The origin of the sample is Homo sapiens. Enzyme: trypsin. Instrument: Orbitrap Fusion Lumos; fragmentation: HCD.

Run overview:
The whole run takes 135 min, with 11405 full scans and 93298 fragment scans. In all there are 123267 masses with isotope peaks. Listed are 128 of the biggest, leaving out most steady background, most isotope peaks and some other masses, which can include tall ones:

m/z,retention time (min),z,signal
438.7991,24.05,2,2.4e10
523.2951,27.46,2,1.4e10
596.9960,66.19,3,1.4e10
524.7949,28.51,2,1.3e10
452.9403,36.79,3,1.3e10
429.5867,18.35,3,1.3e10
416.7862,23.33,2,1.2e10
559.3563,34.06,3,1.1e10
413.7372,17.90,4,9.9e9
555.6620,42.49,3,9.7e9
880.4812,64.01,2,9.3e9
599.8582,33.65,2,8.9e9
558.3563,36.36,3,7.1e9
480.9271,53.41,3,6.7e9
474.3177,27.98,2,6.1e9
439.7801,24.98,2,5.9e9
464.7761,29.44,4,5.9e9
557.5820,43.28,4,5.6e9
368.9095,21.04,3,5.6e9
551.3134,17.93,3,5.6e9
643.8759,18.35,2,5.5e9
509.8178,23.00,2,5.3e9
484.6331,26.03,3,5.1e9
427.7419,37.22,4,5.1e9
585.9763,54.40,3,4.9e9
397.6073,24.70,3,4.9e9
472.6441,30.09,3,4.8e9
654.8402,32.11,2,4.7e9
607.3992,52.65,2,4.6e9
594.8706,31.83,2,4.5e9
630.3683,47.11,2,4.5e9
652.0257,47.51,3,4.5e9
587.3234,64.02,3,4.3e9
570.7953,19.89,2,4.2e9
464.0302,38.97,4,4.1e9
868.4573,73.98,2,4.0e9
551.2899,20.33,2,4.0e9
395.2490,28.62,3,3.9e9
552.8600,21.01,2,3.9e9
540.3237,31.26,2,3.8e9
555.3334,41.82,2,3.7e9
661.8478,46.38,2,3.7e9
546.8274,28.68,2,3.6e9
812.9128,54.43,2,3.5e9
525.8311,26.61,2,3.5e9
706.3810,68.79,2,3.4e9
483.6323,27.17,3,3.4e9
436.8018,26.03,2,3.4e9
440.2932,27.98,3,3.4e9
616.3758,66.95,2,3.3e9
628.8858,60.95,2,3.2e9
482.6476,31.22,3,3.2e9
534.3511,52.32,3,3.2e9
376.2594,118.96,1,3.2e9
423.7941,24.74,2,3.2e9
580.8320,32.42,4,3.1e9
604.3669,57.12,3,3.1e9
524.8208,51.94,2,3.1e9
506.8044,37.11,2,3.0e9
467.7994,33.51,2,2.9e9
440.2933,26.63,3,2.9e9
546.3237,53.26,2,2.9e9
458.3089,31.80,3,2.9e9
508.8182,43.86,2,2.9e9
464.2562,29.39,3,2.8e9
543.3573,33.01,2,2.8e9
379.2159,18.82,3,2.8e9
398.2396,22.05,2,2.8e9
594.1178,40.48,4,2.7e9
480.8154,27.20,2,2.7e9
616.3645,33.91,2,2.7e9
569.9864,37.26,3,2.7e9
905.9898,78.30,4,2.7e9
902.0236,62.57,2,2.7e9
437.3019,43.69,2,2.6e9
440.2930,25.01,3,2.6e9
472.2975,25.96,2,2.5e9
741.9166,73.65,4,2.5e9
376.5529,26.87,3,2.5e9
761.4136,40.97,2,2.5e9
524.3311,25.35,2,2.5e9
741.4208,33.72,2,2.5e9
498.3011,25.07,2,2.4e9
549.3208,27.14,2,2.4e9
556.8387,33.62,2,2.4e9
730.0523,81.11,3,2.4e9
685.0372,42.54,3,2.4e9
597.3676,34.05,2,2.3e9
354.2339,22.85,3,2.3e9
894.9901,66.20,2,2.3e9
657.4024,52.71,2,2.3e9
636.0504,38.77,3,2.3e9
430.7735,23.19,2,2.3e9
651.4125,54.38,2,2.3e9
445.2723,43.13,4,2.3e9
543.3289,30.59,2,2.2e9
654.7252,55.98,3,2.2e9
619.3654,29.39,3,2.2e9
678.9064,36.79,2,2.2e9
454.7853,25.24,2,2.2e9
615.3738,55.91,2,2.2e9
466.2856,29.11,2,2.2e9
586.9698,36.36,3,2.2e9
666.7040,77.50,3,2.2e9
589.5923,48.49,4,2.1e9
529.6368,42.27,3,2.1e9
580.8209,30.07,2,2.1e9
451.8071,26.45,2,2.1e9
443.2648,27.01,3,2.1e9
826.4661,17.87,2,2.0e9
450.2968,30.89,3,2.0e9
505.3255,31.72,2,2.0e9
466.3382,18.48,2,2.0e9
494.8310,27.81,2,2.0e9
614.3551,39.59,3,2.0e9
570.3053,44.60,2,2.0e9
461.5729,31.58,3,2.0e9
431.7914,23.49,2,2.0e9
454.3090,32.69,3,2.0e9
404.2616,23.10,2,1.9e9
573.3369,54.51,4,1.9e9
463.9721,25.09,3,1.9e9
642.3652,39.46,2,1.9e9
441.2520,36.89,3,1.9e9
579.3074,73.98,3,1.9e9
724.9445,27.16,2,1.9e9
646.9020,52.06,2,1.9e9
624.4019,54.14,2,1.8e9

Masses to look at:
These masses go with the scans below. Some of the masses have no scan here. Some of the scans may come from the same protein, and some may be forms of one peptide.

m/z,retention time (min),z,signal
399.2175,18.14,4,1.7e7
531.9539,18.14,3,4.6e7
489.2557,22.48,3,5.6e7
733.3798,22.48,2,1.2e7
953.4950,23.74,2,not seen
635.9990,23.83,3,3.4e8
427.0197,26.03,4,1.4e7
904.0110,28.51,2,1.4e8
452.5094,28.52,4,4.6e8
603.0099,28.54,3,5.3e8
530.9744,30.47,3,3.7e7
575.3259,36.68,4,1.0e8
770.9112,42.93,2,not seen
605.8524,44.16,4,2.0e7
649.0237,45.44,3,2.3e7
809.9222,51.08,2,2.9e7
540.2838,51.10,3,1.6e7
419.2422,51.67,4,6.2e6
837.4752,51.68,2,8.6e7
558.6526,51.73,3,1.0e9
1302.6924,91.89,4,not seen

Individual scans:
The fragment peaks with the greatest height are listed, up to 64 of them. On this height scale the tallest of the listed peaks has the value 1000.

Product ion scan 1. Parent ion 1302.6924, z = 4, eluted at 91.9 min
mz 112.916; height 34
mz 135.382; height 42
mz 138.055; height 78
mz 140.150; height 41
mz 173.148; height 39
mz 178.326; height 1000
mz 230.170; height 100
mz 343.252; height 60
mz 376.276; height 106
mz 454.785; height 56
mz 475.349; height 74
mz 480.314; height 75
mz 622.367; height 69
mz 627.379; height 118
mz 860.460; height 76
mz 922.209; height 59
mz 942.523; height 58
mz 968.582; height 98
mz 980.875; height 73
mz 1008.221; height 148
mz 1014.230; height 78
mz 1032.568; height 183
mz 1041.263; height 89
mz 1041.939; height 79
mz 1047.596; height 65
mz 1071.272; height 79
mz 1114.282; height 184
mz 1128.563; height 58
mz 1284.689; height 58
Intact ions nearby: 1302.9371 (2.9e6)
Ion assignments:
m/z 230.170: cleaved tag
m/z 343.252: b1
m/z 376.276: y1
m/z 454.785: b6²⁺
m/z 475.349: y2
m/z 480.314: b2
m/z 622.367: y3
m/z 627.379: b3
m/z 942.523: b21³⁺
m/z 1032.568: y7
Proposed peptide: [TMT6plex]-IHFPLATYAPVISAEK[TMT6plex]AYHEQLTVAEITNAC[Carbamidomethyl]FEPANQM[Oxidation]VK[TMT6plex] picked at isotope +2 [55%] / none of these [45%]

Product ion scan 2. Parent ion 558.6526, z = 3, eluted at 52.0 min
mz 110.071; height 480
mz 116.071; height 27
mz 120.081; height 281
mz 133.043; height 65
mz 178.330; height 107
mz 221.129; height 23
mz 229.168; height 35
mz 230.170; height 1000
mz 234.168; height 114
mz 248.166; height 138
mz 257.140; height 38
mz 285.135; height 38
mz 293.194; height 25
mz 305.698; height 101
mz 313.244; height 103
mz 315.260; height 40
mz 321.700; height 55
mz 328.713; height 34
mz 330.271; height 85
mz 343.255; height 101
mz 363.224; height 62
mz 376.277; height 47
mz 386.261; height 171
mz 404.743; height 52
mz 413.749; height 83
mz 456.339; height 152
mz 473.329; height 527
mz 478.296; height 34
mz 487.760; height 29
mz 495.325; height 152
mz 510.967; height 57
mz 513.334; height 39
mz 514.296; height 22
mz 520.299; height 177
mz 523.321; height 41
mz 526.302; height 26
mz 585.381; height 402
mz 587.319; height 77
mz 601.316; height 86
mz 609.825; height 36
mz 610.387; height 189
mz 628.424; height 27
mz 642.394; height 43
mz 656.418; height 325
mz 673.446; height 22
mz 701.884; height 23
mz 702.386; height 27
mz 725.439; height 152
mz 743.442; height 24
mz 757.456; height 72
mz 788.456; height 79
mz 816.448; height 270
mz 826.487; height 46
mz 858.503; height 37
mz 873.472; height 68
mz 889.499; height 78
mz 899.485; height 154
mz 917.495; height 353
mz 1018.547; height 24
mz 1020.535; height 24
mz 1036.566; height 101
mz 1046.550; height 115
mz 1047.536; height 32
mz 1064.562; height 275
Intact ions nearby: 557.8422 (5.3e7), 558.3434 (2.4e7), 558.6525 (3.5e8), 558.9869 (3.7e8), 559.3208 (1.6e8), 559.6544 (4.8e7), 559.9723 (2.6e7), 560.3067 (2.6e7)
Ion assignments:
m/z 110.071: imm. H
m/z 116.071: y1
m/z 120.081: imm. F
m/z 133.043: imm. C(cam)
m/z 230.170: cleaved tag
m/z 257.140: int. FH-CO
m/z 285.135: int. FH
m/z 305.698: y3²⁺
m/z 315.260: a1
m/z 343.255: b1
m/z 456.339: b2
m/z 473.329: y2
m/z 495.325: int. HK[TMT6plex]
m/z 585.381: b3
m/z 601.316: b8²⁺
m/z 610.387: y3
m/z 628.424: a4
m/z 642.394: int. FHK[TMT6plex]
m/z 656.418: b4
m/z 743.442: int. TFHK[TMT6plex]
m/z 757.456: y4
m/z 788.456: a5
m/z 816.448: b5
m/z 858.503: y5
m/z 889.499: a6
m/z 899.485: b6-H2O
m/z 917.495: b6
m/z 1036.566: a7
m/z 1046.550: b7-H2O
m/z 1064.562: b7
Proposed peptide: [TMT6plex]-LLEAC[Carbamidomethyl]TFHK[TMT6plex]P [99%]

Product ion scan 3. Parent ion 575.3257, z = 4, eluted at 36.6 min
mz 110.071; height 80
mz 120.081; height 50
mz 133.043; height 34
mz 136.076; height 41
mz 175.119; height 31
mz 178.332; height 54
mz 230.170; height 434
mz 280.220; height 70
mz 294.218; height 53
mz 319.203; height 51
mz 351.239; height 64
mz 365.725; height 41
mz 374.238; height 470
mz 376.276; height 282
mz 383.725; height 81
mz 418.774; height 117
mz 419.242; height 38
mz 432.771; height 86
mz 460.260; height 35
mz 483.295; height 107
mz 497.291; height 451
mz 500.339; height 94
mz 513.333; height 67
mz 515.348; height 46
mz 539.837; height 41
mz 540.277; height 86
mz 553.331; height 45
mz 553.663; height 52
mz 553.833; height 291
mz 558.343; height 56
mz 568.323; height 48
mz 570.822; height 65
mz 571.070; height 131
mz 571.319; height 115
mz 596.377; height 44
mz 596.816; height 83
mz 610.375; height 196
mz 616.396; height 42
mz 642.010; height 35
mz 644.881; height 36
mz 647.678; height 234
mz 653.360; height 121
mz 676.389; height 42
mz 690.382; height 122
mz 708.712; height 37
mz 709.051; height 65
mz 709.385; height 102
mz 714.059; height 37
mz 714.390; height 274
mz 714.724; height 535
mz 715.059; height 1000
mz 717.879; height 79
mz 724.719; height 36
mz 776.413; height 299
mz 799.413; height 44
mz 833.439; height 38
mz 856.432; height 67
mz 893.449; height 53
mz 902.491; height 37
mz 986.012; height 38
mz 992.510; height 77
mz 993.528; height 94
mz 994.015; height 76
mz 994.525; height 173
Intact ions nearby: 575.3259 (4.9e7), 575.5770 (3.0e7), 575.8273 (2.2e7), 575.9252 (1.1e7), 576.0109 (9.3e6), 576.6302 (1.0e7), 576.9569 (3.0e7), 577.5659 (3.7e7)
Ion assignments:
m/z 133.043: imm. C(cam)
m/z 136.076: imm. Y
m/z 230.170: cleaved tag
m/z 294.218: b1²⁺
m/z 351.239: b2²⁺
m/z 365.725: y4-NH3²⁺
m/z 374.238: y4²⁺
m/z 376.276: y1
m/z 432.771: b3²⁺
m/z 460.260: y6²⁺
m/z 497.291: b4²⁺
m/z 515.348: y2-NH3
m/z 540.277: y7²⁺
m/z 553.833: b5²⁺
m/z 570.822: parent-H2O⁴⁺
m/z 571.070: parent-NH3⁴⁺
m/z 571.319: parent-NH3⁴⁺ M+1
m/z 596.816: y8²⁺
m/z 610.375: b6²⁺
m/z 616.396: y3-NH3
m/z 653.360: y9²⁺
m/z 717.879: y10²⁺
m/z 776.413: b9²⁺
m/z 799.413: y11²⁺
m/z 833.439: b10²⁺
m/z 856.432: y12²⁺
m/z 902.491: y6-NH3
Proposed peptide: [TMT6plex]-K[TMT6plex]NYELLC[Carbamidomethyl]GDNTRK[TMT6plex] [99%]

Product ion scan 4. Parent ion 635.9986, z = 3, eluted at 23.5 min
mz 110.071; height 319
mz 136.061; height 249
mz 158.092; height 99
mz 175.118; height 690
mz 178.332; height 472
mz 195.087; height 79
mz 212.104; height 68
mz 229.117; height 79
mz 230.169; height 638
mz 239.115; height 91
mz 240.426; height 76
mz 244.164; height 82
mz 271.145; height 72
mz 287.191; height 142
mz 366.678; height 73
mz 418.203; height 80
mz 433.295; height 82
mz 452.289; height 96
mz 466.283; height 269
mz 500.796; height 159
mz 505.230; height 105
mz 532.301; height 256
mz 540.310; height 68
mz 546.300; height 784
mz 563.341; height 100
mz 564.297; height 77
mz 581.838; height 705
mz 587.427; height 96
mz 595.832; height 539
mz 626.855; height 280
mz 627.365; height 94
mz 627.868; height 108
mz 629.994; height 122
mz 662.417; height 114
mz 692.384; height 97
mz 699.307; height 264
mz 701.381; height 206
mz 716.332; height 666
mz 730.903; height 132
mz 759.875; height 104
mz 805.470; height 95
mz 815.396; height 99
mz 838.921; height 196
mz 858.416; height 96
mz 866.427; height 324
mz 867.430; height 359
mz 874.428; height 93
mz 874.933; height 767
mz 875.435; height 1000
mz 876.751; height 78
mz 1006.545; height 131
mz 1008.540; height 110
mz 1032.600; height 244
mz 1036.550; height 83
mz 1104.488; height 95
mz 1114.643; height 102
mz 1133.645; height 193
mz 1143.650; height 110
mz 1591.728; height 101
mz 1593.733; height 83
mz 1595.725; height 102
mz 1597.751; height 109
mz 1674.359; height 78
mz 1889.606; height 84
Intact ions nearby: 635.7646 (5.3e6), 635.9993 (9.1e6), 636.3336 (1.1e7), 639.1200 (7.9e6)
Ion assignments:
m/z 158.092: y1-NH3
m/z 175.118: y1
m/z 230.169: cleaved tag
m/z 287.191: b1
m/z 418.203: y3
m/z 466.283: b5²⁺
m/z 505.230: y4
m/z 546.300: b6²⁺
m/z 595.832: b7²⁺
m/z 629.994: parent-H2O³⁺
m/z 692.384: b9-H2O²⁺
m/z 699.307: y6-NH3
m/z 701.381: b9²⁺
m/z 716.332: y6
m/z 759.875: y11²⁺
m/z 815.396: y7
m/z 866.427: b12²⁺
Proposed peptide: [TMT6plex]-GTGK[TMT6plex]EC[Carbamidomethyl]VPNSNER [99%]

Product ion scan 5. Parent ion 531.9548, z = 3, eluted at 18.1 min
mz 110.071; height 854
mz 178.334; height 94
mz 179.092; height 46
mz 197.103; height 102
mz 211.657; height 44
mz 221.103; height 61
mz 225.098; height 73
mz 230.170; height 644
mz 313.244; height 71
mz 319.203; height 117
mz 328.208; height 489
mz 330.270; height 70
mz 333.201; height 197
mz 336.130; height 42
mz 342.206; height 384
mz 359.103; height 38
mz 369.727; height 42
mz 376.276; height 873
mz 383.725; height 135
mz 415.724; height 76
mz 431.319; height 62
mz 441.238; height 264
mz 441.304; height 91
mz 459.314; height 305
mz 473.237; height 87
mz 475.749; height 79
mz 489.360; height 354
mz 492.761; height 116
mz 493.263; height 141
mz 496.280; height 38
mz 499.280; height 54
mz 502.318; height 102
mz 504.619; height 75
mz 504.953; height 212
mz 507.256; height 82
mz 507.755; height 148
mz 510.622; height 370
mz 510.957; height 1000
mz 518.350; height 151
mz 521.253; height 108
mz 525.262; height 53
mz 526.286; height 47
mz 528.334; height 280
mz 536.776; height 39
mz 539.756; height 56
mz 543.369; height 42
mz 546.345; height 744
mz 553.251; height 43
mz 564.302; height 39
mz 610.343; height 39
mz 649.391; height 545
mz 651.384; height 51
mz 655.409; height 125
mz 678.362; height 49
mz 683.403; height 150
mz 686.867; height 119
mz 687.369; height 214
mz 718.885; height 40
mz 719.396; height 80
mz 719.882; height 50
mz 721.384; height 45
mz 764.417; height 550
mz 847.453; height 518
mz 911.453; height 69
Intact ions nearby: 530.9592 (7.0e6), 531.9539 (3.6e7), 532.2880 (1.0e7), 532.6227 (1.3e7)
Ion assignments:
m/z 110.071: imm. H
m/z 197.103: int. SH-CO
m/z 225.098: int. SH
m/z 230.170: cleaved tag
m/z 330.270: a1
m/z 333.201: b4-H2O²⁺
m/z 342.206: b4²⁺
m/z 376.276: y1
m/z 415.724: b5²⁺
m/z 431.319: a2
m/z 441.304: b2-H2O
m/z 459.314: b2
m/z 473.237: b6²⁺
m/z 489.360: y2
m/z 510.622: parent-CH4SO³⁺
m/z 518.350: a3
m/z 528.334: b3-H2O
m/z 546.345: b3
m/z 553.251: b7²⁺
m/z 649.391: y3
m/z 655.409: a4
m/z 683.403: b4
m/z 764.417: y4
m/z 847.453: y5-CH4SO
m/z 911.453: y5
Proposed peptide: K[TMT6plex]TSHM[Oxidation]DC[Carbamidomethyl]IK[TMT6plex] [70%] / [TMT6plex]-KTSHM[Oxidation]DC[Carbamidomethyl]IK[TMT6plex] [20%]
Too few site-determining ions to place the modification firmly.

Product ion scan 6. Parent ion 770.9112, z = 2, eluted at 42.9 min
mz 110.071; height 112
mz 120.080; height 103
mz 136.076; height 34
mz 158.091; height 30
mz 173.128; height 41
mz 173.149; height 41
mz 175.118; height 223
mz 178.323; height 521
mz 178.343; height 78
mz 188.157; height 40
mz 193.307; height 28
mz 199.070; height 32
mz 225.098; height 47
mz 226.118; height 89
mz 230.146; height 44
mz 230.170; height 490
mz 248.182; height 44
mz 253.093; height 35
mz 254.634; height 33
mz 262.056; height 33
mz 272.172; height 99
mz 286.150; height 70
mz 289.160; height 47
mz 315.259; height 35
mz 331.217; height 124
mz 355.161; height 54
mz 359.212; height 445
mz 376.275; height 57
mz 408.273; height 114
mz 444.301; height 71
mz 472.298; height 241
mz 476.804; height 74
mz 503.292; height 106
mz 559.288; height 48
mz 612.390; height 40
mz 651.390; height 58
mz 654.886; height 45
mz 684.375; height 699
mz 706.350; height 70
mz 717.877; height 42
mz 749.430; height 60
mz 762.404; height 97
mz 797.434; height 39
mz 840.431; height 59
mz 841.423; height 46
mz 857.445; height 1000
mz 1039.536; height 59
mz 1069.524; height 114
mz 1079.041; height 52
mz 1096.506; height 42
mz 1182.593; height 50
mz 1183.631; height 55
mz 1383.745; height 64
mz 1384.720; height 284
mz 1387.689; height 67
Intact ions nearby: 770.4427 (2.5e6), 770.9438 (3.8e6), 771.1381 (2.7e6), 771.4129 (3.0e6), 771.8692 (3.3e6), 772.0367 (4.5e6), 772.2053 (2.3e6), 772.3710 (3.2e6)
Ion assignments:
m/z 158.091: y1-NH3
m/z 175.118: y1
m/z 226.118: int. PQ
m/z 230.170: cleaved tag
m/z 286.150: y2-NH3
m/z 331.217: a1
m/z 355.161: int. PQE
m/z 359.212: b1
m/z 444.301: a2
m/z 472.298: b2
m/z 503.292: y4
m/z 684.375: b4
m/z 762.404: parent-NH3²⁺
m/z 857.445: y7
m/z 1069.524: y9
Proposed peptide: [TMT6plex]-ELPDPQESIQR [99%]

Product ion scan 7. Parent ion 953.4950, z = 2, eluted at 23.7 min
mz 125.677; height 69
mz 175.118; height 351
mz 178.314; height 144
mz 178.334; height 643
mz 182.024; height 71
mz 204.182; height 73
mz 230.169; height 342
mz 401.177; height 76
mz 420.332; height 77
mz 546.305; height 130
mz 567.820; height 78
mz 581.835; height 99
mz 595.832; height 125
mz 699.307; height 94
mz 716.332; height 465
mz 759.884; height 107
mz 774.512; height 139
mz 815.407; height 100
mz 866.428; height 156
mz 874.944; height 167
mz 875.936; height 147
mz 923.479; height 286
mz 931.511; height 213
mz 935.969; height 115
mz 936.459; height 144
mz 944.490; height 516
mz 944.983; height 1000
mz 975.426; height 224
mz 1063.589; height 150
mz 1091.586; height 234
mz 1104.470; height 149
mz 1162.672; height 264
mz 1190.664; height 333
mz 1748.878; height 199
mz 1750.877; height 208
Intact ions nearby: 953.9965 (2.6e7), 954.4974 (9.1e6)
Same neutral mass as scan 4, at another charge and at about the same time. The peaks in common include scan 4's b6²⁺, b7²⁺, b12²⁺, y1, y6, y7 and y11²⁺.
Ion assignments:
m/z 175.118: y1
m/z 230.169: cleaved tag
m/z 401.177: y3-NH3
m/z 546.305: b6²⁺
m/z 595.832: b7²⁺
m/z 699.307: y6-NH3
m/z 716.332: y6
m/z 759.884: y11²⁺
m/z 815.407: y7
m/z 866.428: b12²⁺
m/z 944.490: parent-H2O²⁺
m/z 944.983: parent-NH3²⁺
m/z 975.426: y8
m/z 1063.589: a6
m/z 1091.586: b6
m/z 1104.470: y9
m/z 1190.664: b7
Proposed peptide: [TMT6plex]-GTGK[TMT6plex]EC[Carbamidomethyl]VPNSNER [99%]

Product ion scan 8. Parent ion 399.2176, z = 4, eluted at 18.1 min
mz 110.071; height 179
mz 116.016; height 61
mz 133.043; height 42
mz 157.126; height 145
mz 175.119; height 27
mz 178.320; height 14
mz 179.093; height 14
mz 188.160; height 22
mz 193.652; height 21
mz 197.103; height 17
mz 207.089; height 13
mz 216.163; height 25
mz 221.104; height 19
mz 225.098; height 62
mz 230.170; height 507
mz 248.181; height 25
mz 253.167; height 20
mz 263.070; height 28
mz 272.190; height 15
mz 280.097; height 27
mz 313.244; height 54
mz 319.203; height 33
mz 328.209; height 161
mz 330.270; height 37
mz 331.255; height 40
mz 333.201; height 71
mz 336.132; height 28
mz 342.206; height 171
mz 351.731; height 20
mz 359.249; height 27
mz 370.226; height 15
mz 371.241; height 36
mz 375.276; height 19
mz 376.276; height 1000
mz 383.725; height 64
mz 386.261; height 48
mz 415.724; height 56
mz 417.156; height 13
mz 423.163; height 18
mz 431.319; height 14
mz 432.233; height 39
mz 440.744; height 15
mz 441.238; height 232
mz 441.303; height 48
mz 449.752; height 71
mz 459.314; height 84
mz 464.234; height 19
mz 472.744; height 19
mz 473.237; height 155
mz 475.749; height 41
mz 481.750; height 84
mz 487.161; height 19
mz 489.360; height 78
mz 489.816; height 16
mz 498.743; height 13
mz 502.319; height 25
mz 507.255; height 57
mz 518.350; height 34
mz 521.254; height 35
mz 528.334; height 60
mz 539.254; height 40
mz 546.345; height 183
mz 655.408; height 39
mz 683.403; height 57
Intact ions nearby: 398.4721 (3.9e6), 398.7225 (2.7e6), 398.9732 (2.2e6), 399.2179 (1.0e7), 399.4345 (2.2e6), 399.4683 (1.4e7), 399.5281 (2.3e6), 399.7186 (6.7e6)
Ion assignments:
m/z 110.071: imm. H
m/z 133.043: imm. C(cam)
m/z 197.103: int. SH-CO
m/z 207.089: int. SH-H2O
m/z 225.098: int. SH
m/z 230.170: cleaved tag
m/z 263.070: int. M[Oxidation]D
m/z 330.270: a1
m/z 333.201: b4-H2O²⁺
m/z 342.206: b4²⁺
m/z 359.249: y1-NH3
m/z 376.276: y1
m/z 415.724: b5²⁺
m/z 431.319: a2
m/z 441.303: b2-H2O
m/z 459.314: b2
m/z 464.234: b6-H2O²⁺
m/z 473.237: b6²⁺
m/z 487.161: int. SHM[Oxidation]D
m/z 489.360: y2
m/z 518.350: a3
m/z 528.334: b3-H2O
m/z 546.345: b3
m/z 655.408: a4
m/z 683.403: b4
Proposed peptide: K[TMT6plex]TSHM[Oxidation]DC[Carbamidomethyl]IK[TMT6plex] [55%] / [TMT6plex]-KTSHM[Oxidation]DC[Carbamidomethyl]IK[TMT6plex] [35%]
Too few site-determining ions to place the modification firmly.

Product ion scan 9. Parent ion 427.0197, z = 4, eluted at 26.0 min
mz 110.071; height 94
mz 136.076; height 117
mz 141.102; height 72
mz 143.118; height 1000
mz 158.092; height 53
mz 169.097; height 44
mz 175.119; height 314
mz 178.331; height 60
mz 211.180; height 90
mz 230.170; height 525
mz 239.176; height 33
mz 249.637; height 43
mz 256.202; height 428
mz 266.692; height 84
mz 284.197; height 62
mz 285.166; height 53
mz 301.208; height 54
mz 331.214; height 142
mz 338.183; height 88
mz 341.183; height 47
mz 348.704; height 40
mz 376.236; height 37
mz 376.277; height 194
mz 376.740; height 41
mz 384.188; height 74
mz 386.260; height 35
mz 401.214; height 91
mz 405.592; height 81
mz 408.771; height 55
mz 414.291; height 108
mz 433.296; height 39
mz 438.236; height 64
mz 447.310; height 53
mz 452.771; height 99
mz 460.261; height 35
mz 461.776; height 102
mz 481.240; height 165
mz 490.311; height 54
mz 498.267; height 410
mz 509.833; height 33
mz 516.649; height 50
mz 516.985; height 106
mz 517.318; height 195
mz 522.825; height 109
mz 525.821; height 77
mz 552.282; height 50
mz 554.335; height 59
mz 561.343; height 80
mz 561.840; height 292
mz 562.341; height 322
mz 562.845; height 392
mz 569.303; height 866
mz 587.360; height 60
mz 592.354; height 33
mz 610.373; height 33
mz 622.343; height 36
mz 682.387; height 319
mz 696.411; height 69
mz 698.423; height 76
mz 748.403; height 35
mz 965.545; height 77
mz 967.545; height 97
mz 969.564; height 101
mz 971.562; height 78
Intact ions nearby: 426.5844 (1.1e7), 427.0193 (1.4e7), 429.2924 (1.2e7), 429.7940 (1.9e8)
Ion assignments:
m/z 158.092: y1-NH3
m/z 175.119: y1
m/z 230.170: cleaved tag
m/z 266.692: y2²⁺
m/z 331.214: b1
m/z 408.771: b3²⁺
m/z 522.825: b5²⁺
Proposed peptide: [TMT6plex]-TQK[TMT6plex]LDEK[TMT6plex]R [75%] / [TMT6plex]-TQK[TMT6plex]EDIK[TMT6plex]R [15%]
More than one peptide fits the precursor and some of the fragments.

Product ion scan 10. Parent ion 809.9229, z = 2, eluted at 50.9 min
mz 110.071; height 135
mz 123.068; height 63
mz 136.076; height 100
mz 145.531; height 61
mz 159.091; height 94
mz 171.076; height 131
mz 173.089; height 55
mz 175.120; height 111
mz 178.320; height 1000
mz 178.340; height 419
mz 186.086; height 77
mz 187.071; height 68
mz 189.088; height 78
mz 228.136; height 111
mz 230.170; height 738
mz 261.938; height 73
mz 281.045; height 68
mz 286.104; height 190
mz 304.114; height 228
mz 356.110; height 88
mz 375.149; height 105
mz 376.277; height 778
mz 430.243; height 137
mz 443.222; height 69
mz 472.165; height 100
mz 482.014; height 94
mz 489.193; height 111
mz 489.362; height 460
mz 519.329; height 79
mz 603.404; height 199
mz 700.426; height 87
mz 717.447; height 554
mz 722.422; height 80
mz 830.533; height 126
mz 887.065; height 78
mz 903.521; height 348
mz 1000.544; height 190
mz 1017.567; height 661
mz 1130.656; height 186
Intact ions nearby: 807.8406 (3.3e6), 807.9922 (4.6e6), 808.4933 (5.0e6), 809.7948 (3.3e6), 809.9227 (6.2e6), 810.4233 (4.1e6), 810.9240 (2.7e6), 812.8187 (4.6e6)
Ion assignments:
m/z 159.091: imm. W
m/z 171.076: b2-H2O
m/z 186.086: int. AN
m/z 187.071: int. DA
m/z 189.088: b2
m/z 228.136: int. NI
m/z 230.170: cleaved tag
m/z 286.104: b3-H2O
m/z 304.114: b3
m/z 375.149: b4
m/z 376.277: y1
m/z 472.165: b5-NH3
m/z 489.193: b5
m/z 489.362: y2
m/z 603.404: y3
m/z 700.426: y4-NH3
m/z 717.447: y4
m/z 903.521: y5
m/z 1000.544: y6-NH3
m/z 1017.567: y6
m/z 1130.656: y7
Proposed peptide: TSDANINWNNLK[TMT6plex] [99%]

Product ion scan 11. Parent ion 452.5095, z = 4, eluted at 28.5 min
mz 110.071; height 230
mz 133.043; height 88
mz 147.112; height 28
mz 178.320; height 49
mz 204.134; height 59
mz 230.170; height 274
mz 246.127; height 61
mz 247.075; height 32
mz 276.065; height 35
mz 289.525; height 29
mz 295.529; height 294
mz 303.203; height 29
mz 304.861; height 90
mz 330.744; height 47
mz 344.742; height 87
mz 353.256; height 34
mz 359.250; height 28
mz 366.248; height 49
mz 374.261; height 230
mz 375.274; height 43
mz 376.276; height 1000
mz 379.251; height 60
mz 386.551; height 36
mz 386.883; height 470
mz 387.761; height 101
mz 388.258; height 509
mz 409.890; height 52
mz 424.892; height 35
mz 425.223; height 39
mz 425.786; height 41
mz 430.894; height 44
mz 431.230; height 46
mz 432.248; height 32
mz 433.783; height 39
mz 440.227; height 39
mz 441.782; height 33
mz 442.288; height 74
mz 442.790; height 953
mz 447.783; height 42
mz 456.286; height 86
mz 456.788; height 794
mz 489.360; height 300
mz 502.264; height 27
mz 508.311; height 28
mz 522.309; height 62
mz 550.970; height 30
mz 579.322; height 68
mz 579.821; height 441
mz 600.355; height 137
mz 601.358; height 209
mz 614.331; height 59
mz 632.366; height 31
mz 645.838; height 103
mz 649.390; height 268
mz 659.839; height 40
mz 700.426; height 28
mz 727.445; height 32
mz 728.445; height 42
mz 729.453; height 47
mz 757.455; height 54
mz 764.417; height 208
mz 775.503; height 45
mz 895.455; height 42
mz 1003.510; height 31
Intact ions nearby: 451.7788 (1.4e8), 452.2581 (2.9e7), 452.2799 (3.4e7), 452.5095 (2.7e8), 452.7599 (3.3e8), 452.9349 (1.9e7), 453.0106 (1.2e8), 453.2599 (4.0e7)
Ion assignments:
m/z 110.071: imm. H
m/z 133.043: imm. C(cam)
m/z 230.170: cleaved tag
m/z 247.075: int. MD
m/z 276.065: int. DC[Carbamidomethyl]
m/z 304.861: b4³⁺
m/z 344.742: b2²⁺
m/z 359.250: y1-NH3
m/z 376.276: y1
m/z 379.251: b3-H2O²⁺
m/z 386.883: b6³⁺
m/z 388.258: b3²⁺
m/z 440.227: b7³⁺
m/z 447.783: b4-H2O²⁺
m/z 456.788: b4²⁺
m/z 489.360: y2
m/z 522.309: b5²⁺
m/z 579.821: b6²⁺
m/z 632.366: y3-NH3
m/z 649.390: y3
m/z 659.839: b7²⁺
m/z 764.417: y4
m/z 775.503: b3
m/z 895.455: y5
Proposed peptide: [TMT6plex]-K[TMT6plex]TSHMDC[Carbamidomethyl]IK[TMT6plex] [99%]

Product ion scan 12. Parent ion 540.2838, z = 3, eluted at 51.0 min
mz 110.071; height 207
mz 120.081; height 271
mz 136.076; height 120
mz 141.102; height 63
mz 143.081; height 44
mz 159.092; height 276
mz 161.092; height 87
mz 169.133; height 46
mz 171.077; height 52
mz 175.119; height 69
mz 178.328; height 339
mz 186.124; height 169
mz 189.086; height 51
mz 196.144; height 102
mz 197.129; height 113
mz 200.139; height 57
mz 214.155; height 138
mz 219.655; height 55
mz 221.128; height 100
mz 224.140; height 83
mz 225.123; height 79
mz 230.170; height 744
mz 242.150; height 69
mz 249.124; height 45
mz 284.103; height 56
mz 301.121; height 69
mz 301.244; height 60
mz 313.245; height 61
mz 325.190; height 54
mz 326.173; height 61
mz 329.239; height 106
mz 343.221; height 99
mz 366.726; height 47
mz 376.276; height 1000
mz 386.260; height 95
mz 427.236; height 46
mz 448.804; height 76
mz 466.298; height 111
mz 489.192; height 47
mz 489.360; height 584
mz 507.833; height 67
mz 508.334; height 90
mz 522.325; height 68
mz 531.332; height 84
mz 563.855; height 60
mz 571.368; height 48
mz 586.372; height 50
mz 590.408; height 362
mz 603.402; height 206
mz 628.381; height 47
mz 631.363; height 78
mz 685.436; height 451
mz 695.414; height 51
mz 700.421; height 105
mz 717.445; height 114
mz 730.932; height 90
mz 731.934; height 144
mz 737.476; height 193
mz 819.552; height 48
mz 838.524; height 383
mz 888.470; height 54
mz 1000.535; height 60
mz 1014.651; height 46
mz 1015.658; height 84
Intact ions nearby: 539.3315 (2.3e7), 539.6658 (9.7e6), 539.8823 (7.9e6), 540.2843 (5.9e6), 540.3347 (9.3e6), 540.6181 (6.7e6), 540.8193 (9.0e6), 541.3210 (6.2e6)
The same neutral mass as scan 10, in a different charge state and at about the same time. The peaks in common include that scan's b2, b5, y1, y2, y3 and y4.
Ion assignments:
m/z 159.092: imm. W
m/z 161.092: a2
m/z 171.077: b2-H2O
m/z 189.086: b2
m/z 230.170: cleaved tag
m/z 376.276: y1
m/z 489.192: b5
m/z 489.360: y2
m/z 586.372: y3-NH3
m/z 603.402: y3
m/z 700.421: y4-NH3
m/z 717.445: y4
m/z 1000.535: y6-NH3
Proposed peptide: TSDANINWNNLK[TMT6plex] [99%]

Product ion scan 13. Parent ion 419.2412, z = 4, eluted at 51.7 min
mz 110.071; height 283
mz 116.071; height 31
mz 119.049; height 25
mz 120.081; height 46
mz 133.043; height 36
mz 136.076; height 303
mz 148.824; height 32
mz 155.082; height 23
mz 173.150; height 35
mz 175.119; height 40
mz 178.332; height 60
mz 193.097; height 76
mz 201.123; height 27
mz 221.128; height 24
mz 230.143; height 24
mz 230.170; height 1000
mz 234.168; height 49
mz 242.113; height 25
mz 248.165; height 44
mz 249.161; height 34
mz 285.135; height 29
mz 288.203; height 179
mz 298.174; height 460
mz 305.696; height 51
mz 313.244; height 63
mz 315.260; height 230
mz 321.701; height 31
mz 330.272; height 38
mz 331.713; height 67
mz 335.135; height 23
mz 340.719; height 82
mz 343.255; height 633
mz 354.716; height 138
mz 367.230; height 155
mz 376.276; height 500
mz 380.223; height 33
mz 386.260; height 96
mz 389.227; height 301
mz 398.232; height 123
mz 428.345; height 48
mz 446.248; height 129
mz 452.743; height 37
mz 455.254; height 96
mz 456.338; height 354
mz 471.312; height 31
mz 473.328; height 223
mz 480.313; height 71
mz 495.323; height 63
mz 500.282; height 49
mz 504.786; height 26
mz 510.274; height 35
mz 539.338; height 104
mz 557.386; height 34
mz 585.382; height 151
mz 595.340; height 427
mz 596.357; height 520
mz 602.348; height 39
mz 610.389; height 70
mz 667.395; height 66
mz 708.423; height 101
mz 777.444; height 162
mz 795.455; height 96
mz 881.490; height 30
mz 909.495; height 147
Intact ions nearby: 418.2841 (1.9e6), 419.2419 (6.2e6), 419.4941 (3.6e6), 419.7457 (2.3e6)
Same neutral mass as scan 2, in a different charge state and at about the same time. Recurring here: scan 2's b1, b2, b3, y1, y2, y3 and y3²⁺.
Ion assignments:
m/z 110.071: imm. H
m/z 116.071: y1
m/z 120.081: imm. F
m/z 133.043: imm. C(cam)
m/z 230.170: cleaved tag
m/z 305.696: y3²⁺
m/z 315.260: a1
m/z 343.255: b1
m/z 428.345: a2
m/z 456.338: b2
m/z 473.328: y2
m/z 557.386: a3
m/z 585.382: b3
m/z 610.389: y3
Proposed peptide: [TMT6plex]-LLEAC[Carbamidomethyl]TFHK[TMT6plex]P [98%]
Likely also present: [TMT6plex]-HLDLSNVAGYK[TMT6plex] (4+, m/z 419.49): y1 376.276, b2 480.313, y2 539.338, b3 595.340, y3 596.357, y4 667.395, b4 708.423, b5 795.455, b6 909.495

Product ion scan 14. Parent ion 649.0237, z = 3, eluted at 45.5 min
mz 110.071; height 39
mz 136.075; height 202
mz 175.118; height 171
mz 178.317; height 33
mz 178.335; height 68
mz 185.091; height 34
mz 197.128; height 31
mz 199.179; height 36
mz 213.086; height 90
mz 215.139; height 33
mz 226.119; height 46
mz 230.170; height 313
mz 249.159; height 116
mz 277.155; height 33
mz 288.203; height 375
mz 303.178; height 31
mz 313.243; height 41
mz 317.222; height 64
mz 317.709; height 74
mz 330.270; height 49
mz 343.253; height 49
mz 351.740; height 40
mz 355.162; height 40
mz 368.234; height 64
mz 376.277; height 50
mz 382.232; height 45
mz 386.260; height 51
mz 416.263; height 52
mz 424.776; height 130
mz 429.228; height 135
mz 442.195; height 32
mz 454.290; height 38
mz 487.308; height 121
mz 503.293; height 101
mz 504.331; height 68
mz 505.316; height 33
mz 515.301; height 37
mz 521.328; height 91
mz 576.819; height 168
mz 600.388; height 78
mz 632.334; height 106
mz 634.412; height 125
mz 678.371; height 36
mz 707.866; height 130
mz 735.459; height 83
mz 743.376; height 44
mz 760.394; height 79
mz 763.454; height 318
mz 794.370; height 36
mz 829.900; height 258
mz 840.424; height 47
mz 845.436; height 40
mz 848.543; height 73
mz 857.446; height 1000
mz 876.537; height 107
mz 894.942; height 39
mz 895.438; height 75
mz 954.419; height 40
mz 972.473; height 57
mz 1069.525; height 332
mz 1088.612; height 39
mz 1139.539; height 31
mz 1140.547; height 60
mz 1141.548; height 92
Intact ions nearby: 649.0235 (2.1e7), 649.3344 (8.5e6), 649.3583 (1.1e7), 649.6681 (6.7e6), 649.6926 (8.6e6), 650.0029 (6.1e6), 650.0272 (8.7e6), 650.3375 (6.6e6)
Relative to scan 6, the neutral mass is about 404.24 Da heavier. Shared peaks include that scan's y1, y4, y7 and y9. Shifted by that mass: scan 6's b1 to 763.454 (b4 here), b2 to 876.537 (b5 here), b4 to 1088.612 (b7 here).
Ion assignments:
m/z 136.075: imm. Y
m/z 175.118: y1
m/z 185.091: int. PD-CO
m/z 213.086: int. PD
m/z 226.119: int. PQ
m/z 230.170: cleaved tag
m/z 249.159: a2
m/z 277.155: b2
m/z 303.178: y2
m/z 317.709: b3²⁺
m/z 355.162: int. PQE
m/z 382.232: b4²⁺
m/z 416.263: y3
m/z 429.228: y7²⁺
m/z 442.195: int. PQES
m/z 487.308: int. K[TMT6plex]E
m/z 503.293: y4
m/z 521.328: int. YK[TMT6plex]
m/z 600.388: int. K[TMT6plex]EL
m/z 632.334: y5
m/z 634.412: b3
m/z 735.459: a4
m/z 760.394: y6
m/z 763.454: b4
m/z 840.424: y7-NH3
m/z 848.543: a5
m/z 857.446: y7
m/z 876.537: b5
m/z 972.473: y8
m/z 1069.525: y9
m/z 1088.612: b7
Proposed peptide: LYK[TMT6plex]ELPDPQESIQR [99%]

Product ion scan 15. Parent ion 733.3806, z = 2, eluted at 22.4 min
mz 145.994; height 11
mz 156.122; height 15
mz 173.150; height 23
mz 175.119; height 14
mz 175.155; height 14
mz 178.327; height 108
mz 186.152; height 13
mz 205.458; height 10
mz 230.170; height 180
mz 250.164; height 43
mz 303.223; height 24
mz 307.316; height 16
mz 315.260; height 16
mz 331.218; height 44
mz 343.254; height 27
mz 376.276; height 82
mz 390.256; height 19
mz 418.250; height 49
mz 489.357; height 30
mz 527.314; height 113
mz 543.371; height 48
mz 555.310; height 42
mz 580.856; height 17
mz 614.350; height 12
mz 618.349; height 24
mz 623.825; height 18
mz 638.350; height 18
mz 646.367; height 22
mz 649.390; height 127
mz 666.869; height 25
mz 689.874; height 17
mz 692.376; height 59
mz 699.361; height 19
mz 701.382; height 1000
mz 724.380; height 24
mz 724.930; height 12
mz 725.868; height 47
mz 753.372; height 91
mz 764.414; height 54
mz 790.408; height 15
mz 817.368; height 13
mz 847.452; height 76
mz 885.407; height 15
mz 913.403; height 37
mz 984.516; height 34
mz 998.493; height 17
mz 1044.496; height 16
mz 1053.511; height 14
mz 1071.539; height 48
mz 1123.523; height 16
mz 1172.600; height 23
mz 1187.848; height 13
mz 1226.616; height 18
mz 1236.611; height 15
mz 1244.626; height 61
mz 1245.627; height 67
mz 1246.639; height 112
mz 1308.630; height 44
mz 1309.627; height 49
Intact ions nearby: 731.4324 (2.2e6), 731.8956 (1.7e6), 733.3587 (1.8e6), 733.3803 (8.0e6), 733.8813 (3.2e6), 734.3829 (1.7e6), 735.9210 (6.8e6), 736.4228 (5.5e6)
Compared with scan 11, this peptide measures about 341.26 Da lighter. Shared peaks include that scan's y1, y2, y3 and y4.
Ion assignments:
m/z 230.170: cleaved tag
m/z 303.223: a1
m/z 331.218: b1
m/z 376.276: y1
m/z 390.256: a2
m/z 418.250: b2
m/z 489.357: y2
m/z 527.314: a3
m/z 555.310: b3
m/z 638.350: b4-CH4SO
m/z 649.390: y3
m/z 701.382: parent-CH4SO²⁺
m/z 724.380: parent-H2O²⁺
m/z 753.372: b5-CH4SO
m/z 764.414: y4
m/z 817.368: b5
m/z 847.452: y5-CH4SO
m/z 913.403: b6-CH4SO
m/z 984.516: y6-CH4SO
m/z 1071.539: y7-CH4SO
Proposed peptide: [TMT6plex]-TSHM[Oxidation]DC[Carbamidomethyl]IK[TMT6plex] [99%]

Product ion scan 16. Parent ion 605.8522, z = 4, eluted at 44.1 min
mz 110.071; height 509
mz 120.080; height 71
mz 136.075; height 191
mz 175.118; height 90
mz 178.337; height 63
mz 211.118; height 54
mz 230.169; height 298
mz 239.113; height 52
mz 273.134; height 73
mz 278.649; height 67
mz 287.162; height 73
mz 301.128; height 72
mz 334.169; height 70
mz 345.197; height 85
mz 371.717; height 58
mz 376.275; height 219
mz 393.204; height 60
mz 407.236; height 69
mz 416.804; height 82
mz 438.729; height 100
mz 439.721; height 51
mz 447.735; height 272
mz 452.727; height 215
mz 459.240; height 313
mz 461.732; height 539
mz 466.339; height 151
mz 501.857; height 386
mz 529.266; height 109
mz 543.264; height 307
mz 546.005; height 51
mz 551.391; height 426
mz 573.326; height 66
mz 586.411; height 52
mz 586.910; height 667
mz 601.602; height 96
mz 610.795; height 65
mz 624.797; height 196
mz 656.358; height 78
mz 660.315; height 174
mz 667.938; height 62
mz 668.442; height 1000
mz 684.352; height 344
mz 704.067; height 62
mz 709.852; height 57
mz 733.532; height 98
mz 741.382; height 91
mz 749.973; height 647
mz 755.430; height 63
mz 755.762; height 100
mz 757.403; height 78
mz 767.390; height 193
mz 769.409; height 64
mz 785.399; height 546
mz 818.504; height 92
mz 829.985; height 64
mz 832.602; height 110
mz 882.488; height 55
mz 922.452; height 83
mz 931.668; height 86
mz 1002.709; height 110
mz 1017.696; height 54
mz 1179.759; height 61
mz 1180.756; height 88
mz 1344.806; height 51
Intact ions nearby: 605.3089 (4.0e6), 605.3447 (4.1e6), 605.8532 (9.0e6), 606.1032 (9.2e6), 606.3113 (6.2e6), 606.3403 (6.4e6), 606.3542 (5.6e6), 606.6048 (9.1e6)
Ion assignments:
m/z 110.071: imm. H
m/z 136.075: imm. Y
m/z 211.118: int. TH-CO
m/z 230.169: cleaved tag
m/z 239.113: int. TH
m/z 273.134: int. HY-CO
m/z 301.128: int. HY
m/z 345.197: b1
m/z 376.275: y1
m/z 416.804: y3²⁺
m/z 452.727: b6-H2O²⁺
m/z 459.240: b2
m/z 461.732: b6²⁺
m/z 466.339: y4²⁺
m/z 501.857: y5²⁺
m/z 543.264: b7²⁺
m/z 546.005: y10³⁺
m/z 551.391: y6²⁺
m/z 586.910: y7²⁺
m/z 601.602: parent-NH3⁴⁺
m/z 624.797: b8²⁺
m/z 656.358: a4
m/z 660.315: b9²⁺
m/z 668.442: y8²⁺
m/z 684.352: b4
m/z 709.852: b10²⁺
m/z 733.532: y2
m/z 749.973: y9²⁺
m/z 757.403: a5
m/z 767.390: b5-H2O
m/z 785.399: b5
m/z 818.504: y10²⁺
m/z 832.602: y3
m/z 922.452: b6
m/z 931.668: y4
m/z 1002.709: y5
Proposed peptide: [TMT6plex]-DNPQTHYYAVAVVK[TMT6plex]K[TMT6plex] [99%]

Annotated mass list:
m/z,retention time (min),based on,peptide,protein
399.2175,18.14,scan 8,K[TMT6plex]TSHM[Oxidation]DC[Carbamidomethyl]IK[TMT6plex] (site uncertain),"TF of Bos taurus, a contaminant"
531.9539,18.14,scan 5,K[TMT6plex]TSHM[Oxidation]DC[Carbamidomethyl]IK[TMT6plex] (site uncertain),"TF of Bos taurus, a contaminant"
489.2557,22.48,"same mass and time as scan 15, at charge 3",[TMT6plex]-TSHM[Oxidation]DC[Carbamidomethyl]IK[TMT6plex],"TF of Bos taurus, a contaminant"
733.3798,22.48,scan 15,[TMT6plex]-TSHM[Oxidation]DC[Carbamidomethyl]IK[TMT6plex],"TF of Bos taurus, a contaminant"
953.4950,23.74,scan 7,[TMT6plex]-GTGK[TMT6plex]EC[Carbamidomethyl]VPNSNER,"TF of Bos taurus, a contaminant"
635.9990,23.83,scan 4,[TMT6plex]-GTGK[TMT6plex]EC[Carbamidomethyl]VPNSNER,"TF of Bos taurus, a contaminant"
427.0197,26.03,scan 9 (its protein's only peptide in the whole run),[TMT6plex]-TQK[TMT6plex]LDEK[TMT6plex]R (uncertain),"DNAJC17, if the peptide is right (rests on one peptide)"
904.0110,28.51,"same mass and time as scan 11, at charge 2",[TMT6plex]-K[TMT6plex]TSHMDC[Carbamidomethyl]IK[TMT6plex],"TF of Bos taurus, a contaminant"
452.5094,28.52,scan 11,[TMT6plex]-K[TMT6plex]TSHMDC[Carbamidomethyl]IK[TMT6plex],"TF of Bos taurus, a contaminant"
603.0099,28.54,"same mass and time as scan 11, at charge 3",[TMT6plex]-K[TMT6plex]TSHMDC[Carbamidomethyl]IK[TMT6plex],"TF of Bos taurus, a contaminant"
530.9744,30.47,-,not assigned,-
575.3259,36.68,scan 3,[TMT6plex]-K[TMT6plex]NYELLC[Carbamidomethyl]GDNTRK[TMT6plex],"TF of Bos taurus, a contaminant"
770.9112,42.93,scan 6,[TMT6plex]-ELPDPQESIQR,"TF of Bos taurus, a contaminant"
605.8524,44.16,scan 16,[TMT6plex]-DNPQTHYYAVAVVK[TMT6plex]K[TMT6plex],"TF of Bos taurus, a contaminant"
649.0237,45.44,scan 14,LYK[TMT6plex]ELPDPQESIQR,"TF of Bos taurus, a contaminant"
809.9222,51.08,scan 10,TSDANINWNNLK[TMT6plex],"TF of Bos taurus, a contaminant"
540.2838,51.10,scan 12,TSDANINWNNLK[TMT6plex],"TF of Bos taurus, a contaminant"
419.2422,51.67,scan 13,[TMT6plex]-LLEAC[Carbamidomethyl]TFHK[TMT6plex]P,"TF of Bos taurus, a contaminant"
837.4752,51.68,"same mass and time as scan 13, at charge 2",[TMT6plex]-LLEAC[Carbamidomethyl]TFHK[TMT6plex]P,"TF of Bos taurus, a contaminant"
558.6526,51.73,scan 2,[TMT6plex]-LLEAC[Carbamidomethyl]TFHK[TMT6plex]P,"TF of Bos taurus, a contaminant"
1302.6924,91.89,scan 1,[TMT6plex]-IHFPLATYAPVISAEK[TMT6plex]AYHEQLTVAEITNAC[Carbamidomethyl]FEPANQM[Oxidation]VK[TMT6plex] picked at isotope +2 (uncertain),"TUBA1C, if the peptide is right"

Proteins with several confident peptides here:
- Scans 2, 3, 4, 5, 6, 7, 8, 10, 11, 12, 13, 14, 15 and 16: 9 peptides of Serotransferrin (TF, Q29443, Bos taurus), a common contaminant. These scans cover residues 60-68, 107-121, 153-166, 244-256, 457-468, 527-539 and 695-704 of its 704 residues.